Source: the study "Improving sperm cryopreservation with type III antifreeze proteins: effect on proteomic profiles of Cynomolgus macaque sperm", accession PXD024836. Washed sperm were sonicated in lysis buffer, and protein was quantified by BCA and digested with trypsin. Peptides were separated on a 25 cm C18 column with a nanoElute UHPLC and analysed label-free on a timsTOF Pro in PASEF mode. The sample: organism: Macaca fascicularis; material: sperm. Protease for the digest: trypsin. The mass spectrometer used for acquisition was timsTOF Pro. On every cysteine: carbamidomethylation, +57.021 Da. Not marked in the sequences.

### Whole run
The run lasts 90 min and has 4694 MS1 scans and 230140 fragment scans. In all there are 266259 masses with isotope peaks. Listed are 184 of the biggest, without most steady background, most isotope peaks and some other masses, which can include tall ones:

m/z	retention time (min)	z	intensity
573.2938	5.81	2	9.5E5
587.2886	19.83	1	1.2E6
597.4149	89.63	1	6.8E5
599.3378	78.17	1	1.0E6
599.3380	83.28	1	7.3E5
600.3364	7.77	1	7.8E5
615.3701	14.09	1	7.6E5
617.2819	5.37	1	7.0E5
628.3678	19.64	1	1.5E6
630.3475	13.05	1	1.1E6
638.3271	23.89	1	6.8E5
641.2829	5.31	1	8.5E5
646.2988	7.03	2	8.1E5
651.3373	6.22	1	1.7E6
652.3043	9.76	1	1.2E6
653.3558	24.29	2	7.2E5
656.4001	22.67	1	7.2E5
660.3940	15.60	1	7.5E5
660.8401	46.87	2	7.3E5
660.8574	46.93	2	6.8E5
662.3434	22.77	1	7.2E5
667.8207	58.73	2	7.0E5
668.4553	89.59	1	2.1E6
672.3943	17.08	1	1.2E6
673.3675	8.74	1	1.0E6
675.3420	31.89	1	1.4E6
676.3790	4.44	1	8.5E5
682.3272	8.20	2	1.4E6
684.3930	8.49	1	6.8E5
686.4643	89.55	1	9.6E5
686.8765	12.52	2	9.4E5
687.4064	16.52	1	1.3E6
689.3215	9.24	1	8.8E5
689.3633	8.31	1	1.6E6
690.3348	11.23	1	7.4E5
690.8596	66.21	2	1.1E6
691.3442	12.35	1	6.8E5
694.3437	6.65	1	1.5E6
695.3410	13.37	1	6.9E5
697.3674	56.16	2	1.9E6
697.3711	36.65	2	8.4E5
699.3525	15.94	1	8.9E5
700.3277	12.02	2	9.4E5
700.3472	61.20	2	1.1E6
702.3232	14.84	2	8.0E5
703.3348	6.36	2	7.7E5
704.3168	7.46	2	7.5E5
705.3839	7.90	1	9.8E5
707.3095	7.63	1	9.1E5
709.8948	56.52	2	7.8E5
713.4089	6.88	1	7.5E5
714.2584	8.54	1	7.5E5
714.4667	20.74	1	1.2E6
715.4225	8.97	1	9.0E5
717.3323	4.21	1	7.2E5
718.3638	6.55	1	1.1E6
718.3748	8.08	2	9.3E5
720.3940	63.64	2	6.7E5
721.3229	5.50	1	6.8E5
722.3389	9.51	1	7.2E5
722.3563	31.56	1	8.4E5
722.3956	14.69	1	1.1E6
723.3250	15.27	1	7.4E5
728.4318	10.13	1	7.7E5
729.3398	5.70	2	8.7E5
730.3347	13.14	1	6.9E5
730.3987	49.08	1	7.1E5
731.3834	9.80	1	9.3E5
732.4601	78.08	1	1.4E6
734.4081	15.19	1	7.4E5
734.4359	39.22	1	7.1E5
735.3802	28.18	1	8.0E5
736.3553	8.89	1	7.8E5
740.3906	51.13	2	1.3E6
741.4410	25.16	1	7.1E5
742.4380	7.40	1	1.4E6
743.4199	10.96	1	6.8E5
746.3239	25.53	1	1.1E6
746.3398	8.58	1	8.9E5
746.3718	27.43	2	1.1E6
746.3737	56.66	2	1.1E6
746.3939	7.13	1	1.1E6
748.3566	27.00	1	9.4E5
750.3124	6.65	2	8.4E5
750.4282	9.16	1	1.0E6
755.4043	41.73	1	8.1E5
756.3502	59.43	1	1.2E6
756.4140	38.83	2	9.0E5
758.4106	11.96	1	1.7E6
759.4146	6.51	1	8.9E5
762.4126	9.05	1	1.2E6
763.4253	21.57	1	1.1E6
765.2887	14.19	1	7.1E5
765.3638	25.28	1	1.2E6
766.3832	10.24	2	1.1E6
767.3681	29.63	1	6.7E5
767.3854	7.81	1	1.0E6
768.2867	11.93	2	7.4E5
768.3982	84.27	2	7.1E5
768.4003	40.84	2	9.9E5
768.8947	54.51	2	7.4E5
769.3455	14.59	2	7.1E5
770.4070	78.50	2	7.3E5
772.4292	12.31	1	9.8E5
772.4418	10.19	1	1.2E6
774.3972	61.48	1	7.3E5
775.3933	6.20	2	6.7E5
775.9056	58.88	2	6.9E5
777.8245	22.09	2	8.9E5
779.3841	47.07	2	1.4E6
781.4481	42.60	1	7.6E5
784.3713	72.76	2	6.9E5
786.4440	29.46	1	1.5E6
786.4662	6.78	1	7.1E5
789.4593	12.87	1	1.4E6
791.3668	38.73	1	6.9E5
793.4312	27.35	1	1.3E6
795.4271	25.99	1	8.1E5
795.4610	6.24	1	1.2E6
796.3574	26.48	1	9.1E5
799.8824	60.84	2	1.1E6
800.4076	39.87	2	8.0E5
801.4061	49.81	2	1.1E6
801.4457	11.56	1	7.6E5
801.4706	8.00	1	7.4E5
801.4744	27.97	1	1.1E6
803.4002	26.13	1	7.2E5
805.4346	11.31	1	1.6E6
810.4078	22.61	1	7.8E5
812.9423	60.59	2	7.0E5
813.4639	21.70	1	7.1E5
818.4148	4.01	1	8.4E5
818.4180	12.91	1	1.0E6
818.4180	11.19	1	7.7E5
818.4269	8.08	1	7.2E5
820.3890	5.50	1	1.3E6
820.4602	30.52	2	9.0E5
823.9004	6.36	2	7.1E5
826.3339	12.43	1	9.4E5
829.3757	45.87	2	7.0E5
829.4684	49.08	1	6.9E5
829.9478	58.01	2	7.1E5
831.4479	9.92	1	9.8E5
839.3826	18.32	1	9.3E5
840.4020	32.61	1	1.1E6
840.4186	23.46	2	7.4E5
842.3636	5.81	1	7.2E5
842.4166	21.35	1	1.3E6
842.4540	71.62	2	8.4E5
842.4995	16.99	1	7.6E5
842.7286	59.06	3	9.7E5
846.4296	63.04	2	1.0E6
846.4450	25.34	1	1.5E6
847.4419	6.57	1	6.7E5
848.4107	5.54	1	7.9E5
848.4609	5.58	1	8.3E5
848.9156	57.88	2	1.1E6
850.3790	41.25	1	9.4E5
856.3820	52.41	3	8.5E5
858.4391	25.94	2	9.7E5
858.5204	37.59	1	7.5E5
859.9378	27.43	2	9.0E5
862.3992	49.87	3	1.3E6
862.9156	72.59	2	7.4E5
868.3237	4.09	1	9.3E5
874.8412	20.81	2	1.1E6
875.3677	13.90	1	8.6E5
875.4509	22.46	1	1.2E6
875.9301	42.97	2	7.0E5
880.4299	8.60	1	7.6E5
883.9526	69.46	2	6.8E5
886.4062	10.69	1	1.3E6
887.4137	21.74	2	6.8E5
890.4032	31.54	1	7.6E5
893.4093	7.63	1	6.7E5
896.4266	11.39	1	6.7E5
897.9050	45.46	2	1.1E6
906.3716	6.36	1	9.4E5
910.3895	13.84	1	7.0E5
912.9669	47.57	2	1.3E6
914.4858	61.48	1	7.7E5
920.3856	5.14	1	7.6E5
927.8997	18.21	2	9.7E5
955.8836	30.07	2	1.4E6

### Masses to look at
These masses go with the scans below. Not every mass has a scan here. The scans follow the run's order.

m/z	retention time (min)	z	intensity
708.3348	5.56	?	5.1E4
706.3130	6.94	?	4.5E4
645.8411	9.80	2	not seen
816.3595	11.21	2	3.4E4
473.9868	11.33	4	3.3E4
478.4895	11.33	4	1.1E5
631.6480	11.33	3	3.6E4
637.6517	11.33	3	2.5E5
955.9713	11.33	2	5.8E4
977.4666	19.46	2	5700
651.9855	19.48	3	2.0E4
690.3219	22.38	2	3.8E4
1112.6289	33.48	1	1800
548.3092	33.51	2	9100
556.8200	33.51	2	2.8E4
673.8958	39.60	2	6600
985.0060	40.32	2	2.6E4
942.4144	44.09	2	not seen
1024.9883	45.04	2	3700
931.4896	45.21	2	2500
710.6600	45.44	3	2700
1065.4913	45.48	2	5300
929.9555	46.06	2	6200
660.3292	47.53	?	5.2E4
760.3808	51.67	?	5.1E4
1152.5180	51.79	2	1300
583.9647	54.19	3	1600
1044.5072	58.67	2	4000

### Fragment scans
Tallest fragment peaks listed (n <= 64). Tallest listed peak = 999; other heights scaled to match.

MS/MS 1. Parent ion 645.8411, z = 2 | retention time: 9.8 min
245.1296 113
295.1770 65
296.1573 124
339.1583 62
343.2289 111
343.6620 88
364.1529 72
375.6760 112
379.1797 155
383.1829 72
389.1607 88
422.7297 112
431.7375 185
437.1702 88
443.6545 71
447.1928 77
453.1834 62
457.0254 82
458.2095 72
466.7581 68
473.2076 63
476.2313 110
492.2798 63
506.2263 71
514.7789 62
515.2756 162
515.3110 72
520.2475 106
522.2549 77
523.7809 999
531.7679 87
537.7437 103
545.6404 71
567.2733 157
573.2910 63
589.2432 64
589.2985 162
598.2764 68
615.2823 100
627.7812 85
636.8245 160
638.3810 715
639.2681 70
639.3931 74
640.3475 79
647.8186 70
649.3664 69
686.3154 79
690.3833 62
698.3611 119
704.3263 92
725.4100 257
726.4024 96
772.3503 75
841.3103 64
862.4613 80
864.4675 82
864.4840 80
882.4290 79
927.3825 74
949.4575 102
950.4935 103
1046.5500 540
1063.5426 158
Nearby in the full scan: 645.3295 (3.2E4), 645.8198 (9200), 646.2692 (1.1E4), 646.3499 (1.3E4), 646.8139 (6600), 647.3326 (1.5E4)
Annotation:
343.23 y3
638.38 y6
725.41 y7
862.46 y8
431.74 y8(2+)
1046.55 y10
523.78 y10(2+)
589.30 y11(2+)
245.13 b2
375.68 b7(2+)
422.73 y8-H2O(2+)
514.78 y10-H2O(2+)
636.82 precursor-H2O(2+)
296.16 int PPT
453.18 int MPSH
506.23 int PSHSP
Proposed peptides:
#1 LMPSHSPPTPVK - confident

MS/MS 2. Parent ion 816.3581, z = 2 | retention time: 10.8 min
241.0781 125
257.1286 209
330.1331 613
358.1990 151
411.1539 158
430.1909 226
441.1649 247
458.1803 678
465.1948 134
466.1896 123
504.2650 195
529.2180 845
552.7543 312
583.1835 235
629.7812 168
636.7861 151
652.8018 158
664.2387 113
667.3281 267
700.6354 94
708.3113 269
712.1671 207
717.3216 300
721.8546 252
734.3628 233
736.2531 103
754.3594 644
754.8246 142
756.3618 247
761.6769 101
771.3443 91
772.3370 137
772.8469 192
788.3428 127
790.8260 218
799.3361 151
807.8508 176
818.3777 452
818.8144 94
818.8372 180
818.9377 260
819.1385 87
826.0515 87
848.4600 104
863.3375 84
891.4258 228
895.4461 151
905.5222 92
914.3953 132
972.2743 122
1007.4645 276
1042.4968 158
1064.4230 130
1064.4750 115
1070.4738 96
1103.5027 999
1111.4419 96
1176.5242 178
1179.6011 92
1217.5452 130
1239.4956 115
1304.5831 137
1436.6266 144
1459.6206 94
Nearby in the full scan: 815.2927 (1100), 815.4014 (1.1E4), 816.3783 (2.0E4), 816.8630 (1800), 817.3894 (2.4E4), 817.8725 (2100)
Annotation:
504.27 y4
667.33 y5
754.36 y6
891.43 y7
1103.50 y9
458.18 b4
529.22 b5
358.20 y3-NH3
708.31 y12-NH3(2+)
772.34 y13-NH3(2+)
441.16 b4-NH3
1239.50 b11-H2O
664.24 b12-NH3(2+)
807.85 precursor-NH3(2+)
Proposed peptides:
#1 AQEEAPDHSYESLR - leaning

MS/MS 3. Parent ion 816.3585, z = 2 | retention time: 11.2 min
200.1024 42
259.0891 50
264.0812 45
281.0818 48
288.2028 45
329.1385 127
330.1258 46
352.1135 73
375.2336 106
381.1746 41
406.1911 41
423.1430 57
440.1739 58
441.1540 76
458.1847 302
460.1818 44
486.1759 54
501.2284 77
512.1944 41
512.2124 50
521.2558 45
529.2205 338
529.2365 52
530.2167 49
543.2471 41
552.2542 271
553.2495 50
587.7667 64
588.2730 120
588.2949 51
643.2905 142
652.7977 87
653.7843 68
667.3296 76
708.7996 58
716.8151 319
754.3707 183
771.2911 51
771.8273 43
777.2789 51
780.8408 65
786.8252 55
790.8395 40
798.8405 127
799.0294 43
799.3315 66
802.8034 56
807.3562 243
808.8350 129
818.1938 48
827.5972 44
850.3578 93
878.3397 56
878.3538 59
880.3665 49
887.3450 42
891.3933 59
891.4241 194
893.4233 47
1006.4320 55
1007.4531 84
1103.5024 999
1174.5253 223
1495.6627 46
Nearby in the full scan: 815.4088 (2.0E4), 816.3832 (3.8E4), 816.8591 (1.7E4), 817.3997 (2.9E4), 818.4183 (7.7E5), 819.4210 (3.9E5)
Annotation:
288.20 y2
375.23 y3
667.33 y5
754.37 y6
891.42 y7
1006.43 y8
1103.50 y9
552.25 y9(2+)
1174.53 y10
587.77 y10(2+)
716.82 y12(2+)
780.84 y13(2+)
200.10 b2
329.14 b3
458.18 b4
529.22 b5
878.35 b8
543.25 y9-H2O(2+)
643.29 y11-H2O(2+)
771.83 y13-H2O(2+)
440.17 b4-H2O
441.15 b4-NH3
512.19 b5-NH3
501.23 a5
850.36 a8
807.36 precursor-H2O(2+)
259.09 int EE
330.13 int EEA
Proposed peptides:
#1 AQEEAPDHSYESLR - confident

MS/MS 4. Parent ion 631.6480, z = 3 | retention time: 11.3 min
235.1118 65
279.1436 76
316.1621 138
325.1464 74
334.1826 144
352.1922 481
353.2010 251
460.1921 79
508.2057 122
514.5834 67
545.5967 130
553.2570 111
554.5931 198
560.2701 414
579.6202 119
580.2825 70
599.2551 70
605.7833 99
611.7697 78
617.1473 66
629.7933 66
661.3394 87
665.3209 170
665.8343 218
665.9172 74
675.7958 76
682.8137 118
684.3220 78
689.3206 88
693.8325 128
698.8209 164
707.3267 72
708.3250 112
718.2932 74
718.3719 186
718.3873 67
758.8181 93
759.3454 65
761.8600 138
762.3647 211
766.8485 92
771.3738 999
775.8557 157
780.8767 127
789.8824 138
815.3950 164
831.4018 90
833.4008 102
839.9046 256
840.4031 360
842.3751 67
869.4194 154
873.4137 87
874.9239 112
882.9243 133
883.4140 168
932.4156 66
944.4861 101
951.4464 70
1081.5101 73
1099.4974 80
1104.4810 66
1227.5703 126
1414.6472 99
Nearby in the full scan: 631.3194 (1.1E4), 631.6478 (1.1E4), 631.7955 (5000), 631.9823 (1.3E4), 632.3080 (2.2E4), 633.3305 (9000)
Annotation: no ion series assigned
Proposed peptides: none found

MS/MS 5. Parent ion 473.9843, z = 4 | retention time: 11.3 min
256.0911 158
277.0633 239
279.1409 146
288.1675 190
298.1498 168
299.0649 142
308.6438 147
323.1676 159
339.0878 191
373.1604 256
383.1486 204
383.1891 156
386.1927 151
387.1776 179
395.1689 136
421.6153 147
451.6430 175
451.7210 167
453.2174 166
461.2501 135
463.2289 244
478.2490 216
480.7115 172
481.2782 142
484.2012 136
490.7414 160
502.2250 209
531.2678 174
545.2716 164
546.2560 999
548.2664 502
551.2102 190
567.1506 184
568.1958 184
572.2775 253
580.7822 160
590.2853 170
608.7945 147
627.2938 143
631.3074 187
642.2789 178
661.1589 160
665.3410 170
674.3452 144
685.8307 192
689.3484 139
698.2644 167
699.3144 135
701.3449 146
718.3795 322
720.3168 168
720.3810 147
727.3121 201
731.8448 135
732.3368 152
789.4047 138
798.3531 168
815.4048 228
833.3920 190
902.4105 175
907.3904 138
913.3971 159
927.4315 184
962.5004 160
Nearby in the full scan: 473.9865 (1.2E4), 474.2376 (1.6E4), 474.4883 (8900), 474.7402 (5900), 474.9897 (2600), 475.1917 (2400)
Annotation: no ion series assigned
Proposed peptides: unidentified

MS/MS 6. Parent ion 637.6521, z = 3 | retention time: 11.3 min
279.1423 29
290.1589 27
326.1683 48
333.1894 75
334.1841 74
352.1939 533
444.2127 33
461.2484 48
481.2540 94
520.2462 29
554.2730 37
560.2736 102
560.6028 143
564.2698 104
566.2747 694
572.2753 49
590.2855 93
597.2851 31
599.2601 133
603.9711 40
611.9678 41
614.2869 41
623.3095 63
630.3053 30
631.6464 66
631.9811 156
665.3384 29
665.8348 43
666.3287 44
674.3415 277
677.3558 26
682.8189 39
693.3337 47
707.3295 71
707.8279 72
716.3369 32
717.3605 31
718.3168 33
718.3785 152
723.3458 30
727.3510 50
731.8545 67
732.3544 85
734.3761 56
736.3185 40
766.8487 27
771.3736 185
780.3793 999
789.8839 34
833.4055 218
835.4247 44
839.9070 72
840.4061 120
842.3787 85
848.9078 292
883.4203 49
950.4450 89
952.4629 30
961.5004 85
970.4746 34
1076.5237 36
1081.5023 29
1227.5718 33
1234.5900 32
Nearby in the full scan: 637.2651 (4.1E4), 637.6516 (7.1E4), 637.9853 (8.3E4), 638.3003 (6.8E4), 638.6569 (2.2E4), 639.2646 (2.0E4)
Annotation:
333.19 y2
461.25 y3
590.29 y4
718.38 y5
833.41 y6
961.50 y7
481.25 y7(2+)
1076.52 y8
1234.59 y10
674.34 y11(2+)
731.85 y12(2+)
780.38 y13(2+)
848.91 y14(2+)
566.27 y14(3+)
603.97 y15(3+)
352.19 b3
564.27 b5
677.36 b6
734.38 b7
835.42 b8
950.45 b9
597.29 b11(2+)
789.88 b14(2+)
572.28 y4-H2O
665.34 y11-H2O(2+)
665.83 y11-NH3(2+)
723.35 y12-NH3(2+)
771.37 y13-H2O(2+)
839.91 y14-H2O(2+)
334.18 b3-H2O
631.65 precursor-H2O(3+)
631.98 precursor-NH3(3+)
326.17 int PDL
599.26 int PDLGTD
732.35 y12(2+)+i
840.41 y14-H2O(2+)+i
Proposed peptides:
#1 TLHPDLGTDKDKEQWK - confident

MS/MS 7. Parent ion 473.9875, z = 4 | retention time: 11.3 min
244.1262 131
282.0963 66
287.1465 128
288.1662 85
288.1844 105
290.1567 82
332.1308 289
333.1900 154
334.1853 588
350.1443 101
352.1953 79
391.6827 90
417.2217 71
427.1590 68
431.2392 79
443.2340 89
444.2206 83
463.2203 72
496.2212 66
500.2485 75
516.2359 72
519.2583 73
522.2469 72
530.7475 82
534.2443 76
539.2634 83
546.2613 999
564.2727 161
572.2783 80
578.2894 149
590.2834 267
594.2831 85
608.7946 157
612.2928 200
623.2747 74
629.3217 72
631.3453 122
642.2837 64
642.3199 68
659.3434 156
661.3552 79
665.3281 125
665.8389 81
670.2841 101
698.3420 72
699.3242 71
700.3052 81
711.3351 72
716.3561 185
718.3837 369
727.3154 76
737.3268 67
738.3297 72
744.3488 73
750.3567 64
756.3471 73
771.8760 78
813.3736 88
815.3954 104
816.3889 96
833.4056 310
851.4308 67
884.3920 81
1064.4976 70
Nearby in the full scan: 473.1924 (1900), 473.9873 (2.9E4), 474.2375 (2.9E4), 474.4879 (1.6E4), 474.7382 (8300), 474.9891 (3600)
Annotation: no ion series assigned
Proposed peptides: no confident match

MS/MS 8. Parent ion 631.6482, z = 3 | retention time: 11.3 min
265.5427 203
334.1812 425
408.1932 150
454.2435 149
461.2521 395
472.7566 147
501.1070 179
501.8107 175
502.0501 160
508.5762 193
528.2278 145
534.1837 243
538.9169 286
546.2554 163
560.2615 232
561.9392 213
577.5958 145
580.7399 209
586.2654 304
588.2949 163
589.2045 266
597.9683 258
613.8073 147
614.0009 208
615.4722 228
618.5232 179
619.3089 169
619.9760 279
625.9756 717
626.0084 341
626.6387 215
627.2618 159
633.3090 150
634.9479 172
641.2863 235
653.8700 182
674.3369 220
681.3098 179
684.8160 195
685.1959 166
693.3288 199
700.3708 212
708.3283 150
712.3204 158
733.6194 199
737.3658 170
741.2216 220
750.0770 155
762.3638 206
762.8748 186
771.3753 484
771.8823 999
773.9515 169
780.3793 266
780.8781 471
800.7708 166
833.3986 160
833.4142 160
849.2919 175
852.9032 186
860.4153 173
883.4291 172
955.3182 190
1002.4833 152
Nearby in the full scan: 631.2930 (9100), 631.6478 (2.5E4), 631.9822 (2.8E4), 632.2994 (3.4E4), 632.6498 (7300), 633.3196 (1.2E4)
Annotation: no ion series assigned
Proposed peptides: no confident match

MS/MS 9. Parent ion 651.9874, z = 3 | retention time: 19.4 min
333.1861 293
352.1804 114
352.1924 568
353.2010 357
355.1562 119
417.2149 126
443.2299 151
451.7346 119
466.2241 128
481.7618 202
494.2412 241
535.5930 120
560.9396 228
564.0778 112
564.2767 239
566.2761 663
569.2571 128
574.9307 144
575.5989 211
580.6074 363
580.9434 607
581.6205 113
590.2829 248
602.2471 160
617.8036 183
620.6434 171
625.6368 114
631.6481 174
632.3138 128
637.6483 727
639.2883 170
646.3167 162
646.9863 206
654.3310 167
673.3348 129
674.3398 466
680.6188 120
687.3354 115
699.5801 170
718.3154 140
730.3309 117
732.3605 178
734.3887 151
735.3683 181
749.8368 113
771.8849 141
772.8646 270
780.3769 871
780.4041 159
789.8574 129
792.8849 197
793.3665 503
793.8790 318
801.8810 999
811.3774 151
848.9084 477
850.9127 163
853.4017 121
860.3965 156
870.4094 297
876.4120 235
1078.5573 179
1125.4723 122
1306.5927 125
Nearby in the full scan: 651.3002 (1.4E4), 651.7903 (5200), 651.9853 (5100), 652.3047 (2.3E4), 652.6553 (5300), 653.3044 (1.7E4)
Annotation:
333.19 y2
590.28 y4
876.41 y6
801.88 y13(2+)
870.41 y14(2+)
580.61 y14(3+)
352.19 b3
564.28 b5
734.39 b7
1078.56 b10
811.38 b14(2+)
494.24 y7-NH3(2+)
687.34 y11-NH3(2+)
792.88 y13-H2O(2+)
793.37 y13-NH3(2+)
674.34 b12-NH3(2+)
646.32 precursor-NH3(3+)
580.94 y14(3+)+i
Proposed peptides:
#1 TLHPDLGTDKDK[Carbamyl]EQWK - doubtful

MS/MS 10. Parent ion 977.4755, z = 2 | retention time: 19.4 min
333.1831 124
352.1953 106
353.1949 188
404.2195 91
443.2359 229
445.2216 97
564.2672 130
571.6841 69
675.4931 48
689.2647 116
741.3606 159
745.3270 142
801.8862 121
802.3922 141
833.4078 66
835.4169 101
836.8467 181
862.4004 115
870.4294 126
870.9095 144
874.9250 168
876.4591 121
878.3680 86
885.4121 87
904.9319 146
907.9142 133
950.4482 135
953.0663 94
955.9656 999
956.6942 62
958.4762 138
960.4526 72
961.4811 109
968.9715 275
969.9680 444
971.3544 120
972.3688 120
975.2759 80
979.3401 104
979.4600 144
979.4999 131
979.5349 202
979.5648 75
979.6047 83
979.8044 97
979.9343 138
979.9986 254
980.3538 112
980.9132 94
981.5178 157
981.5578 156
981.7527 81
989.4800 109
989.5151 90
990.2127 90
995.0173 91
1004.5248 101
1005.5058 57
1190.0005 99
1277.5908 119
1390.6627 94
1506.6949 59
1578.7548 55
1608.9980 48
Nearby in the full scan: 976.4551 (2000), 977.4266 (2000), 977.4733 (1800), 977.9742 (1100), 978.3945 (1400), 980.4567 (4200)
Annotation:
333.18 y2
833.41 y6
1004.52 y7
1277.59 y10
1390.66 y11
801.89 y13(2+)
870.43 y14(2+)
352.20 b3
564.27 b5
835.42 b8
950.45 b9
443.24 y3-H2O
802.39 b14-H2O(2+)
968.97 precursor-NH3(2+)
Proposed peptides:
#1 TLHPDLGTDK[Carbamyl]DKEQWK - doubtful
#2 TLHPDLGTDKDK[Carbamyl]EQWK - doubtful
Positional isomers that this scan does not fully resolve.

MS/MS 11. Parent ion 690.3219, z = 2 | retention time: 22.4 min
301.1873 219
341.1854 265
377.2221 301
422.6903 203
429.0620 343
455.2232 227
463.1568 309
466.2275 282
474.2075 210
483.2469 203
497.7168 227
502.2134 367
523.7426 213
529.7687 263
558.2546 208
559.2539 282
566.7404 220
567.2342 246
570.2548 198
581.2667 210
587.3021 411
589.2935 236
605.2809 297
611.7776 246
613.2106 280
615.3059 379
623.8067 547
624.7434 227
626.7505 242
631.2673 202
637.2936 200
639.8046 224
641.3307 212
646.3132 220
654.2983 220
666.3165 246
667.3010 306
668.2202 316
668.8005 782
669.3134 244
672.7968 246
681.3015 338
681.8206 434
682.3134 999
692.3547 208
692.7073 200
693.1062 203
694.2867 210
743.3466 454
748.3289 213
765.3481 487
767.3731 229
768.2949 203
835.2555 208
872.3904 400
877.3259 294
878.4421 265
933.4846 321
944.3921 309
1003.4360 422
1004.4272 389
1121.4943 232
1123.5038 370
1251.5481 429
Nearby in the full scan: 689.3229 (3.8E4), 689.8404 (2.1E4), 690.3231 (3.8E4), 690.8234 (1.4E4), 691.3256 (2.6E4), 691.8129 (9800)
Annotation:
377.22 y3
637.29 y5
765.35 y6
878.44 y7
1251.55 y10
502.21 b4
615.31 b5
743.35 b6
872.39 b7
1003.44 b8
748.33 y6-NH3
587.30 a5
681.82 precursor-NH3(2+)
Proposed peptides:
#1 KEDELQEMMVK - confident

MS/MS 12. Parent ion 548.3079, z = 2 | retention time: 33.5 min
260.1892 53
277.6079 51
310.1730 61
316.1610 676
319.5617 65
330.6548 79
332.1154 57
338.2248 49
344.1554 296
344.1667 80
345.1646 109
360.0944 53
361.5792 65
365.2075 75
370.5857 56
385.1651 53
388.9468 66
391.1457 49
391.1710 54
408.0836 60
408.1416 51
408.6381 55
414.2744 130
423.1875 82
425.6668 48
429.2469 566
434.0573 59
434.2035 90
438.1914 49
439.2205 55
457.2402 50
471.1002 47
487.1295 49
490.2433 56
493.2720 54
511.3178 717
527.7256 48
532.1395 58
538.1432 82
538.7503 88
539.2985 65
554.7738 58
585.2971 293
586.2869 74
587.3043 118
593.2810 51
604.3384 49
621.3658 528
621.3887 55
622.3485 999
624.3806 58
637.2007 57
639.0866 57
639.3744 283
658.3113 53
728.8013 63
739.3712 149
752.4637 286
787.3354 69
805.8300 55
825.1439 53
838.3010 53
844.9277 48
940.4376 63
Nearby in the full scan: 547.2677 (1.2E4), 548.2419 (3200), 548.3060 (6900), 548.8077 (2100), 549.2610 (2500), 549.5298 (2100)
Annotation:
260.19 y2
511.32 y5
639.37 y6
752.46 y7
344.16 b3
457.24 b4
585.30 b5
739.37 b7
622.35 y6-NH3
316.16 a3
429.25 a4
539.30 precursor-H2O(2+)
310.17 int N[Ammonia-loss]VI
Proposed peptides:
#1 FN[Ammonia-loss]VIQPGPIK - leaning

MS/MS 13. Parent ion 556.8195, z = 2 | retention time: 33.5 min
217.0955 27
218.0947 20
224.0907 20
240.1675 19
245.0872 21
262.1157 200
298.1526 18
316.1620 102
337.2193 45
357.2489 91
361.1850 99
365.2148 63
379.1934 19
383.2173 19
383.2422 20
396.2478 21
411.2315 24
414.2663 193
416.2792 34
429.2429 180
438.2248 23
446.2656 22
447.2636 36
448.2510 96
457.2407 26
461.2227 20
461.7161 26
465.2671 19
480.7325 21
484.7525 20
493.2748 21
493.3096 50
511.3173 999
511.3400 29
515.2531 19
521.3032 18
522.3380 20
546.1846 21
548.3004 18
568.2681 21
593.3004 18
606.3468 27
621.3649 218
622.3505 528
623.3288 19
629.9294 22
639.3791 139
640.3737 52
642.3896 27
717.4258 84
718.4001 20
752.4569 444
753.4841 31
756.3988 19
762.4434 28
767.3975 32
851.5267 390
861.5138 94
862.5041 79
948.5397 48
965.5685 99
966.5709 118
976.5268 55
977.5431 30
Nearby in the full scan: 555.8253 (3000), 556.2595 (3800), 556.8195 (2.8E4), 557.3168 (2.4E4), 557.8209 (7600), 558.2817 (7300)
Annotation:
357.25 y3
414.27 y4
511.32 y5
639.38 y6
752.46 y7
851.53 y8
965.57 y9
262.12 b2
361.19 b3
756.40 b7
622.35 y6-NH3
245.09 b2-NH3
457.24 b4-NH3
548.30 precursor-NH3(2+)
365.21 int PGPI
966.57 y9+i
Proposed peptides:
#1 FNVIQPGPIK - confident

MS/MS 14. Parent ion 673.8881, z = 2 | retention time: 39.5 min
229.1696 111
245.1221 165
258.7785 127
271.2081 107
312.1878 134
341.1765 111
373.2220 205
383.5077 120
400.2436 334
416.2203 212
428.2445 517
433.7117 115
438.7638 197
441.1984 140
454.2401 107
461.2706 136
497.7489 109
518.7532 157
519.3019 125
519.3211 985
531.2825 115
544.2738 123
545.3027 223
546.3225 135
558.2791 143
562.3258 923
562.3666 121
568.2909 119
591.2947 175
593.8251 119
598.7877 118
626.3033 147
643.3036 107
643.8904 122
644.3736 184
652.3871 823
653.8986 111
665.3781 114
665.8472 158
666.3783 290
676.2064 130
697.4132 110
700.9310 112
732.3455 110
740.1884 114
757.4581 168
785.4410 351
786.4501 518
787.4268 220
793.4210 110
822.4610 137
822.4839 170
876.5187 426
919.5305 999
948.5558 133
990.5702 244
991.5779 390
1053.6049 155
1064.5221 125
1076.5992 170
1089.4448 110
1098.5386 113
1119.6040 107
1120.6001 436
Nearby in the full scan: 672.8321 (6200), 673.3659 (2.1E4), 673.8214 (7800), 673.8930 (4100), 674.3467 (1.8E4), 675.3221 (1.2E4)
Annotation:
562.33 y4
822.48 y6
919.53 y7
990.57 y8
1119.60 y9
428.24 b4
785.44 b7
1053.60 b9
545.30 y4-NH3
665.38 precursor-NH3(2+)
Proposed peptides:
#1 KVEAPFIPK[Carbamyl]FK - leaning
#2 KVEAPFIPKFK[Carbamyl] - doubtful
Positional isomers that this scan does not fully resolve.

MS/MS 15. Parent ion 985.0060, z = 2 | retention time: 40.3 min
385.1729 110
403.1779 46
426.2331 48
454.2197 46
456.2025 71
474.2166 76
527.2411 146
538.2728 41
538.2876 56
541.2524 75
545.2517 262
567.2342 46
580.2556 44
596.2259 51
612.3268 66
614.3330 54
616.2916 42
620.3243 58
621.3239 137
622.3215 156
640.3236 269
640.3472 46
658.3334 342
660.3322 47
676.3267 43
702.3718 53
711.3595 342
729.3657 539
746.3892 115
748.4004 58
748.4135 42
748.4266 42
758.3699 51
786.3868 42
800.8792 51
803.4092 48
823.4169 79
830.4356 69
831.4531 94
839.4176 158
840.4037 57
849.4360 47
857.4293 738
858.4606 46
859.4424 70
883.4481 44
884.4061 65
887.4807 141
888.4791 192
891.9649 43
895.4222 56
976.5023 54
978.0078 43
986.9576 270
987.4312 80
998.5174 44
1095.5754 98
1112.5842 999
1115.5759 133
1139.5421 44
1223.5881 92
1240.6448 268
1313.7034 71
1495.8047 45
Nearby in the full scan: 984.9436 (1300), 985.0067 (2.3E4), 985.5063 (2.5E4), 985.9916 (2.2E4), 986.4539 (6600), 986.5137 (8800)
Annotation:
620.32 y6
887.48 y9
1112.58 y11
1240.64 y12
1495.80 y15
748.41 y15(2+)
891.96 y18(2+)
403.18 b4
474.22 b5
545.25 b6
658.33 b7
729.37 b8
857.43 b9
1139.54 b12
998.52 y10-NH3
1095.58 y11-NH3
612.33 y12-NH3(2+)
883.45 y18-NH3(2+)
385.17 b4-H2O
456.20 b5-H2O
527.24 b6-H2O
640.32 b7-H2O
711.36 b8-H2O
839.42 b9-H2O
840.40 b9-NH3
976.50 precursor-NH3(2+)
Proposed peptides:
#1 SVSEAALAQPQGPLGTDSLK - fairly confident

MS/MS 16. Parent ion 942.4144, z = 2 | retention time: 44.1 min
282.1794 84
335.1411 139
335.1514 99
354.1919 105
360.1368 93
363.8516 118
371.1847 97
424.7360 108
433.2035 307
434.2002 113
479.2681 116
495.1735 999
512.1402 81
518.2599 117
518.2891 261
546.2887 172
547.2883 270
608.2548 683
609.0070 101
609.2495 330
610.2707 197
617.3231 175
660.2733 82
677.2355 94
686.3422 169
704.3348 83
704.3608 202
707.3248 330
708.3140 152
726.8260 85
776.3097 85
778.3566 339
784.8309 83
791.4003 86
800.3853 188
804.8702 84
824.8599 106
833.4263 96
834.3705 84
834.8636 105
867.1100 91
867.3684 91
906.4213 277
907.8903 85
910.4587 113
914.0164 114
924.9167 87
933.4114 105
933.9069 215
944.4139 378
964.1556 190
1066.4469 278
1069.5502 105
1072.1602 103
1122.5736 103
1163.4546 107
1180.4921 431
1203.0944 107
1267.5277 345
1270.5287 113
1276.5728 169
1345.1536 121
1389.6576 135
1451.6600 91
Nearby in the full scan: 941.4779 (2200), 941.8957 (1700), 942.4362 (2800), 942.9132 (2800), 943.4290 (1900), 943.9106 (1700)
Annotation:
335.15 y2
495.17 y3
608.25 y4
707.32 y5
778.36 y6
906.42 y7
1066.45 y8
1180.49 y9
1267.53 y10
1451.66 y12
433.20 b4
546.29 b5
617.32 b6
704.36 b7
1276.57 b12
1389.66 b13
1163.45 y9-NH3
824.86 y14-NH3(2+)
686.34 b7-H2O
800.39 b8-H2O
518.29 a5
933.41 precursor-H2O(2+)
933.91 precursor-NH3(2+)
Proposed peptides:
#1 AFVDLASNCQAVICCR - fairly confident

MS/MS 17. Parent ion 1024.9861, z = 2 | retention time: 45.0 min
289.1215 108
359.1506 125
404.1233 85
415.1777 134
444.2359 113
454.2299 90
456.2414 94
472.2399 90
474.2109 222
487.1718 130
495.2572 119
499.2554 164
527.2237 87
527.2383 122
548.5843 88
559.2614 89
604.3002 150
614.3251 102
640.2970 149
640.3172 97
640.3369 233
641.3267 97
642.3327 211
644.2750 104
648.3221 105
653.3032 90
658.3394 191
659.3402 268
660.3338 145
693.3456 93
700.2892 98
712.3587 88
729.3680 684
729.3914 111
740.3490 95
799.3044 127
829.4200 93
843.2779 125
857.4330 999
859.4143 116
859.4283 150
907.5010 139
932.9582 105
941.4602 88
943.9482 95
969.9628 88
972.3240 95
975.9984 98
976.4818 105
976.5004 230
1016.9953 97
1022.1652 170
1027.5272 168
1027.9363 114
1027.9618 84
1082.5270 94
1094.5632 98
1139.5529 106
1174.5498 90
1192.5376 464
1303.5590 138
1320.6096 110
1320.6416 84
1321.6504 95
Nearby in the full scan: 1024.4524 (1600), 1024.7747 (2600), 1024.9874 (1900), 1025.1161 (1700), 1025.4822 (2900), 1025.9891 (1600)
Compared with scan 15, the neutral mass is about 79.96 Da heavier. Recurring here: scan 15's b5, b7, b8, b9 and b12. Moved by the same mass: scan 15's y6 to 700.29, y11 to 1192.54, y12 to 1320.61.
Annotation:
700.29 y6
1192.54 y11
1320.61 y12
474.21 b5
658.34 b7
729.37 b8
857.43 b9
1082.53 b11
1139.55 b12
444.24 y4-H3PO4
499.26 y10-H3PO4(2+)
1094.56 y11-H3PO4
1174.55 y11-H2O
1303.56 y12-NH3
527.24 b6-H2O
640.34 b7-H2O
976.00 precursor-H3PO4(2+)
359.15 int SEAA
Proposed peptides:
#1 SVSEAALAQPQGPLGTDS[Phospho]LK - leaning
#2 SVSEAALAQPQGPLGT[Phospho]DSLK - doubtful
Positional isomers that this scan does not fully resolve.

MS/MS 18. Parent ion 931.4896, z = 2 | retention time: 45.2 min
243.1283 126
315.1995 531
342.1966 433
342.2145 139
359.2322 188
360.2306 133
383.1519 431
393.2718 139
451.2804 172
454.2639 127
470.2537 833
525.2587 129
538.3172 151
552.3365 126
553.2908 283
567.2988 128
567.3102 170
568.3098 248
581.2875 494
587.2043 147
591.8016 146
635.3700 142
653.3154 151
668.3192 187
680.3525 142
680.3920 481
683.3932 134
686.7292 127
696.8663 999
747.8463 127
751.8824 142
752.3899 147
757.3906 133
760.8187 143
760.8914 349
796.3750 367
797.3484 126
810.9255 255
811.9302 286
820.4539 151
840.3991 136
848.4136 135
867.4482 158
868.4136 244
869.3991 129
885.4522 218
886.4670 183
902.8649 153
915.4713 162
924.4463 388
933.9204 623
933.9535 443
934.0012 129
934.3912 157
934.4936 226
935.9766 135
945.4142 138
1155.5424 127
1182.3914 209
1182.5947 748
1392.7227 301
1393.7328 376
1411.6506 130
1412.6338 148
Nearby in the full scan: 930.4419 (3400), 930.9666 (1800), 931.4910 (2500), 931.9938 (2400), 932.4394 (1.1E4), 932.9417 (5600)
Annotation:
315.20 y3
757.39 y7
885.45 y9
1182.59 y12
591.80 y12(2+)
1392.72 y14
696.87 y14(2+)
760.89 y15(2+)
243.13 b2
342.20 b3
470.25 b4
567.31 b5
680.39 b6
867.45 y9-H2O
751.88 y15-H2O(2+)
752.39 y15-NH3(2+)
1393.73 y14+i
Proposed peptides:
#1 IEVQPLPAEGALEEAPAK - fairly confident

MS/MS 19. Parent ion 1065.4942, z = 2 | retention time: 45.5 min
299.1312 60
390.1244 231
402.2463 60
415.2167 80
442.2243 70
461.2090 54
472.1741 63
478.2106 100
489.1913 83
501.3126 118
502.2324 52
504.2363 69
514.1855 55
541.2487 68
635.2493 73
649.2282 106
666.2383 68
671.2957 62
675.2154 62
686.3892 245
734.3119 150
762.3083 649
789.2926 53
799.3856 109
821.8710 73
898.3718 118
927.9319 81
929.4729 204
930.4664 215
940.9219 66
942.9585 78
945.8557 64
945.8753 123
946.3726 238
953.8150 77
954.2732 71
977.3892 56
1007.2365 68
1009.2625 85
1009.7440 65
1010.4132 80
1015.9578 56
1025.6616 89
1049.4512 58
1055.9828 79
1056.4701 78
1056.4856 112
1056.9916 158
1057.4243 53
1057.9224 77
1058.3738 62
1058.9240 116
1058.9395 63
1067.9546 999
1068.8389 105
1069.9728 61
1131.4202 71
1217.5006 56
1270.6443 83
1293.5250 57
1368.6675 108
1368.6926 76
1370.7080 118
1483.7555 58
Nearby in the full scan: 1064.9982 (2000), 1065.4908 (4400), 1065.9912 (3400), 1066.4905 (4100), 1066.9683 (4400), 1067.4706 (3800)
Annotation:
402.25 y3
501.31 y4
686.39 y6
929.47 y8
1368.69 y12
390.12 b3
489.19 b4
649.23 b5
762.31 b6
734.31 a6
1056.49 precursor-H2O(2+)
1056.99 precursor-NH3(2+)
502.23 int EVCL
Proposed peptides:
#1 MEEVCLPDNINEGQVQVR - fairly confident

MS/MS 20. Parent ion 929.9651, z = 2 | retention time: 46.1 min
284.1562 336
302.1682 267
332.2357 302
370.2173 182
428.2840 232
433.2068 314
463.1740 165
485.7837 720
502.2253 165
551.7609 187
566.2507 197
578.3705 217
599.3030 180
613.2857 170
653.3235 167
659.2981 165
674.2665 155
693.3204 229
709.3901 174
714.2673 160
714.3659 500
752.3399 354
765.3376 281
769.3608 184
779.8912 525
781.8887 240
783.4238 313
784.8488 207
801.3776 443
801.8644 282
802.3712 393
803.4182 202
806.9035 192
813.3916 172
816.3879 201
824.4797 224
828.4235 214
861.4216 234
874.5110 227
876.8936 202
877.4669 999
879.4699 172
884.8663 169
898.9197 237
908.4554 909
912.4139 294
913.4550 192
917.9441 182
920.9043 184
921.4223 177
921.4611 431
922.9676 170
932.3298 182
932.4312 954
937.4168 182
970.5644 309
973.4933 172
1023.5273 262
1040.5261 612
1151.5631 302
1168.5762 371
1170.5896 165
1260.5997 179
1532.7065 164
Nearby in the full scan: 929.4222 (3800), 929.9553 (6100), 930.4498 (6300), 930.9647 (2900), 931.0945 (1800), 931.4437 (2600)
Annotation:
877.47 y8
1040.53 y9
302.17 b3
433.21 b4
803.42 y7-NH3
1023.53 y9-NH3
1151.56 y10-NH3
284.16 b3-H2O
502.23 b5-H2O
801.38 b7-H2O
802.37 b7-NH3
921.46 precursor-NH3(2+)
Proposed peptides:
#1 TSIMSK[Carbamyl]QYGNEVFLAK - tentative

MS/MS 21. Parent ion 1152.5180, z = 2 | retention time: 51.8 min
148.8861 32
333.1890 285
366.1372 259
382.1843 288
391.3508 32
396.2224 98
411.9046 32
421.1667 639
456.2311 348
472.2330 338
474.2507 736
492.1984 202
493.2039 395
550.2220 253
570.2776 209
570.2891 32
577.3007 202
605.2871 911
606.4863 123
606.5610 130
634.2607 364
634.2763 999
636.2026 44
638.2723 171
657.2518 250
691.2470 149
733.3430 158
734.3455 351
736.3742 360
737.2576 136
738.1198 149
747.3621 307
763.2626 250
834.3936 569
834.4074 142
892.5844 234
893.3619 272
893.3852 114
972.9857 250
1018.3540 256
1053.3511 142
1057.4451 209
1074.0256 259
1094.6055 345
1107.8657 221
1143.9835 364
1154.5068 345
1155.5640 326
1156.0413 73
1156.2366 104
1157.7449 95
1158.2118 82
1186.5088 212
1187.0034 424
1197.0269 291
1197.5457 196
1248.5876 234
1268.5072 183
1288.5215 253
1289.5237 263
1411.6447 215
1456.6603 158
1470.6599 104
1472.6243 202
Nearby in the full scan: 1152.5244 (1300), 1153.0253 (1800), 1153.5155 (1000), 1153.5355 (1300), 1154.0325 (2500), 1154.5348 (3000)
Annotation:
474.25 y4
634.28 y5
747.36 y6
834.39 y7
421.17 b3
492.20 b4
605.29 b5
733.34 b6
1268.51 b10-H2O
Proposed peptides:
#1 YEQAIQCYTEAISLCPTEK - fairly confident

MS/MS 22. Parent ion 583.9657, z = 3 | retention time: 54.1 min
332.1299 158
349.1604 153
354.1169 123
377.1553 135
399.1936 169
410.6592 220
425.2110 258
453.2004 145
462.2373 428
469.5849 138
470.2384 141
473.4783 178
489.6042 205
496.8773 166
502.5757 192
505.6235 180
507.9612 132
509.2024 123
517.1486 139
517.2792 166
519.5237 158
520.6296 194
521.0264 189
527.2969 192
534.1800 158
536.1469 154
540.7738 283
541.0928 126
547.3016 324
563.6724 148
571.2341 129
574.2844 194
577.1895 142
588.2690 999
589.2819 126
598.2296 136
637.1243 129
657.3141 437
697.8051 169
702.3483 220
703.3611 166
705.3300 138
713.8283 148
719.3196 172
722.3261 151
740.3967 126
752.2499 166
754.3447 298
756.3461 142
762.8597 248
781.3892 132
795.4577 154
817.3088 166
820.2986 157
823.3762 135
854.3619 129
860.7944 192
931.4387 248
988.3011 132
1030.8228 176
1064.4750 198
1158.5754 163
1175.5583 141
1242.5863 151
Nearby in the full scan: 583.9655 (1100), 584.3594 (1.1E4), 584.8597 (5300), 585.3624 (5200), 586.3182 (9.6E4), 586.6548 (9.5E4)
Annotation:
425.21 y3
588.27 y4
931.44 y7
1175.56 y9
705.33 y11-NH3(2+)
Proposed peptides:
#1 LLPNHLMETLYSYR - fairly confident

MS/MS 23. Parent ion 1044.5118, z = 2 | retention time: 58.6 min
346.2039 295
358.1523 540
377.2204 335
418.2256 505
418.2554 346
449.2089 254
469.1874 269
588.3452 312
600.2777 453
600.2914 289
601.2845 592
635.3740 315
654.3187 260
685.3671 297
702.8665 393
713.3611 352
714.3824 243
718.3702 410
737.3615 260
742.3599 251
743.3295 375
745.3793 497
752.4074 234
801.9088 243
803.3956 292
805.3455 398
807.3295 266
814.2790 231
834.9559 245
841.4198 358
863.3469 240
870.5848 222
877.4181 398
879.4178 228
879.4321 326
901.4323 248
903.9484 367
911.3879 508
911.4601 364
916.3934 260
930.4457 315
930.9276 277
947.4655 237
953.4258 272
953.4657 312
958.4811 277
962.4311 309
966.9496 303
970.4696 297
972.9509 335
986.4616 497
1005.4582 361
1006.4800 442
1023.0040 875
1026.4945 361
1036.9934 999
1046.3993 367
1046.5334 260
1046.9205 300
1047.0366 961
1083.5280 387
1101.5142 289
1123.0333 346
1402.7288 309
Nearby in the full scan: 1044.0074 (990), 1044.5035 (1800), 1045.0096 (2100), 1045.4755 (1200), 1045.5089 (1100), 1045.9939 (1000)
Annotation:
346.20 y3
588.35 y5
877.42 y7
1005.46 y8
930.45 y15(2+)
358.15 b3
600.29 b5
713.36 b6
841.42 b7
970.47 b8
1083.53 b9
1101.51 y9-NH3
469.19 b4-H2O
953.43 b8-NH3
962.43 b16-H2O(2+)
685.37 a6
Proposed peptides:
#1 EVEELLQEIQCEK[Carbamyl]AQAK - leaning
#2 EVEELLQEIQCEKAQAK[Carbamyl] - doubtful
Positional isomers that this scan does not fully resolve.

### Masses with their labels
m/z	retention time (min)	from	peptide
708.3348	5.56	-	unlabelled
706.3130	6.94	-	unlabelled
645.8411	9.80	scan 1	LMPSHSPPTPVK
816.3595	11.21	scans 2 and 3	AQEEAPDHSYESLR
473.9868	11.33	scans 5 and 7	unlabelled
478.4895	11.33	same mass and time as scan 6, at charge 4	TLHPDLGTDKDKEQWK
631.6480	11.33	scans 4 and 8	unlabelled
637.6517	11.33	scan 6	TLHPDLGTDKDKEQWK
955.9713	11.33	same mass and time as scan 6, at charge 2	TLHPDLGTDKDKEQWK
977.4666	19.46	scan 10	TLHPDLGTDK[Carbamyl]DKEQWK (only a guess)
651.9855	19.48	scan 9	TLHPDLGTDKDK[Carbamyl]EQWK (only a guess)
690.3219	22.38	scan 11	KEDELQEMMVK
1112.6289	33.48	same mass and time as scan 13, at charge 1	FNVIQPGPIK
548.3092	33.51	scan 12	FN[Ammonia-loss]VIQPGPIK (uncertain)
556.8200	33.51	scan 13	FNVIQPGPIK
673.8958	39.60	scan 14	KVEAPFIPK[Carbamyl]FK (site uncertain)
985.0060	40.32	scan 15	SVSEAALAQPQGPLGTDSLK
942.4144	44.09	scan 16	AFVDLASNCQAVICCR
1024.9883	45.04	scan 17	SVSEAALAQPQGPLGTDS[Phospho]LK (site uncertain)
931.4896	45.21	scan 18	IEVQPLPAEGALEEAPAK
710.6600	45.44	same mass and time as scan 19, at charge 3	MEEVCLPDNINEGQVQVR
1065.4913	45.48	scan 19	MEEVCLPDNINEGQVQVR
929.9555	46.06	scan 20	TSIMSK[Carbamyl]QYGNEVFLAK (only a guess)
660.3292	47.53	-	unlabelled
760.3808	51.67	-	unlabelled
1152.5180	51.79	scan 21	YEQAIQCYTEAISLCPTEK
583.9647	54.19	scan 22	LLPNHLMETLYSYR
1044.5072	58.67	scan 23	EVEELLQEIQCEK[Carbamyl]AQAK (site uncertain)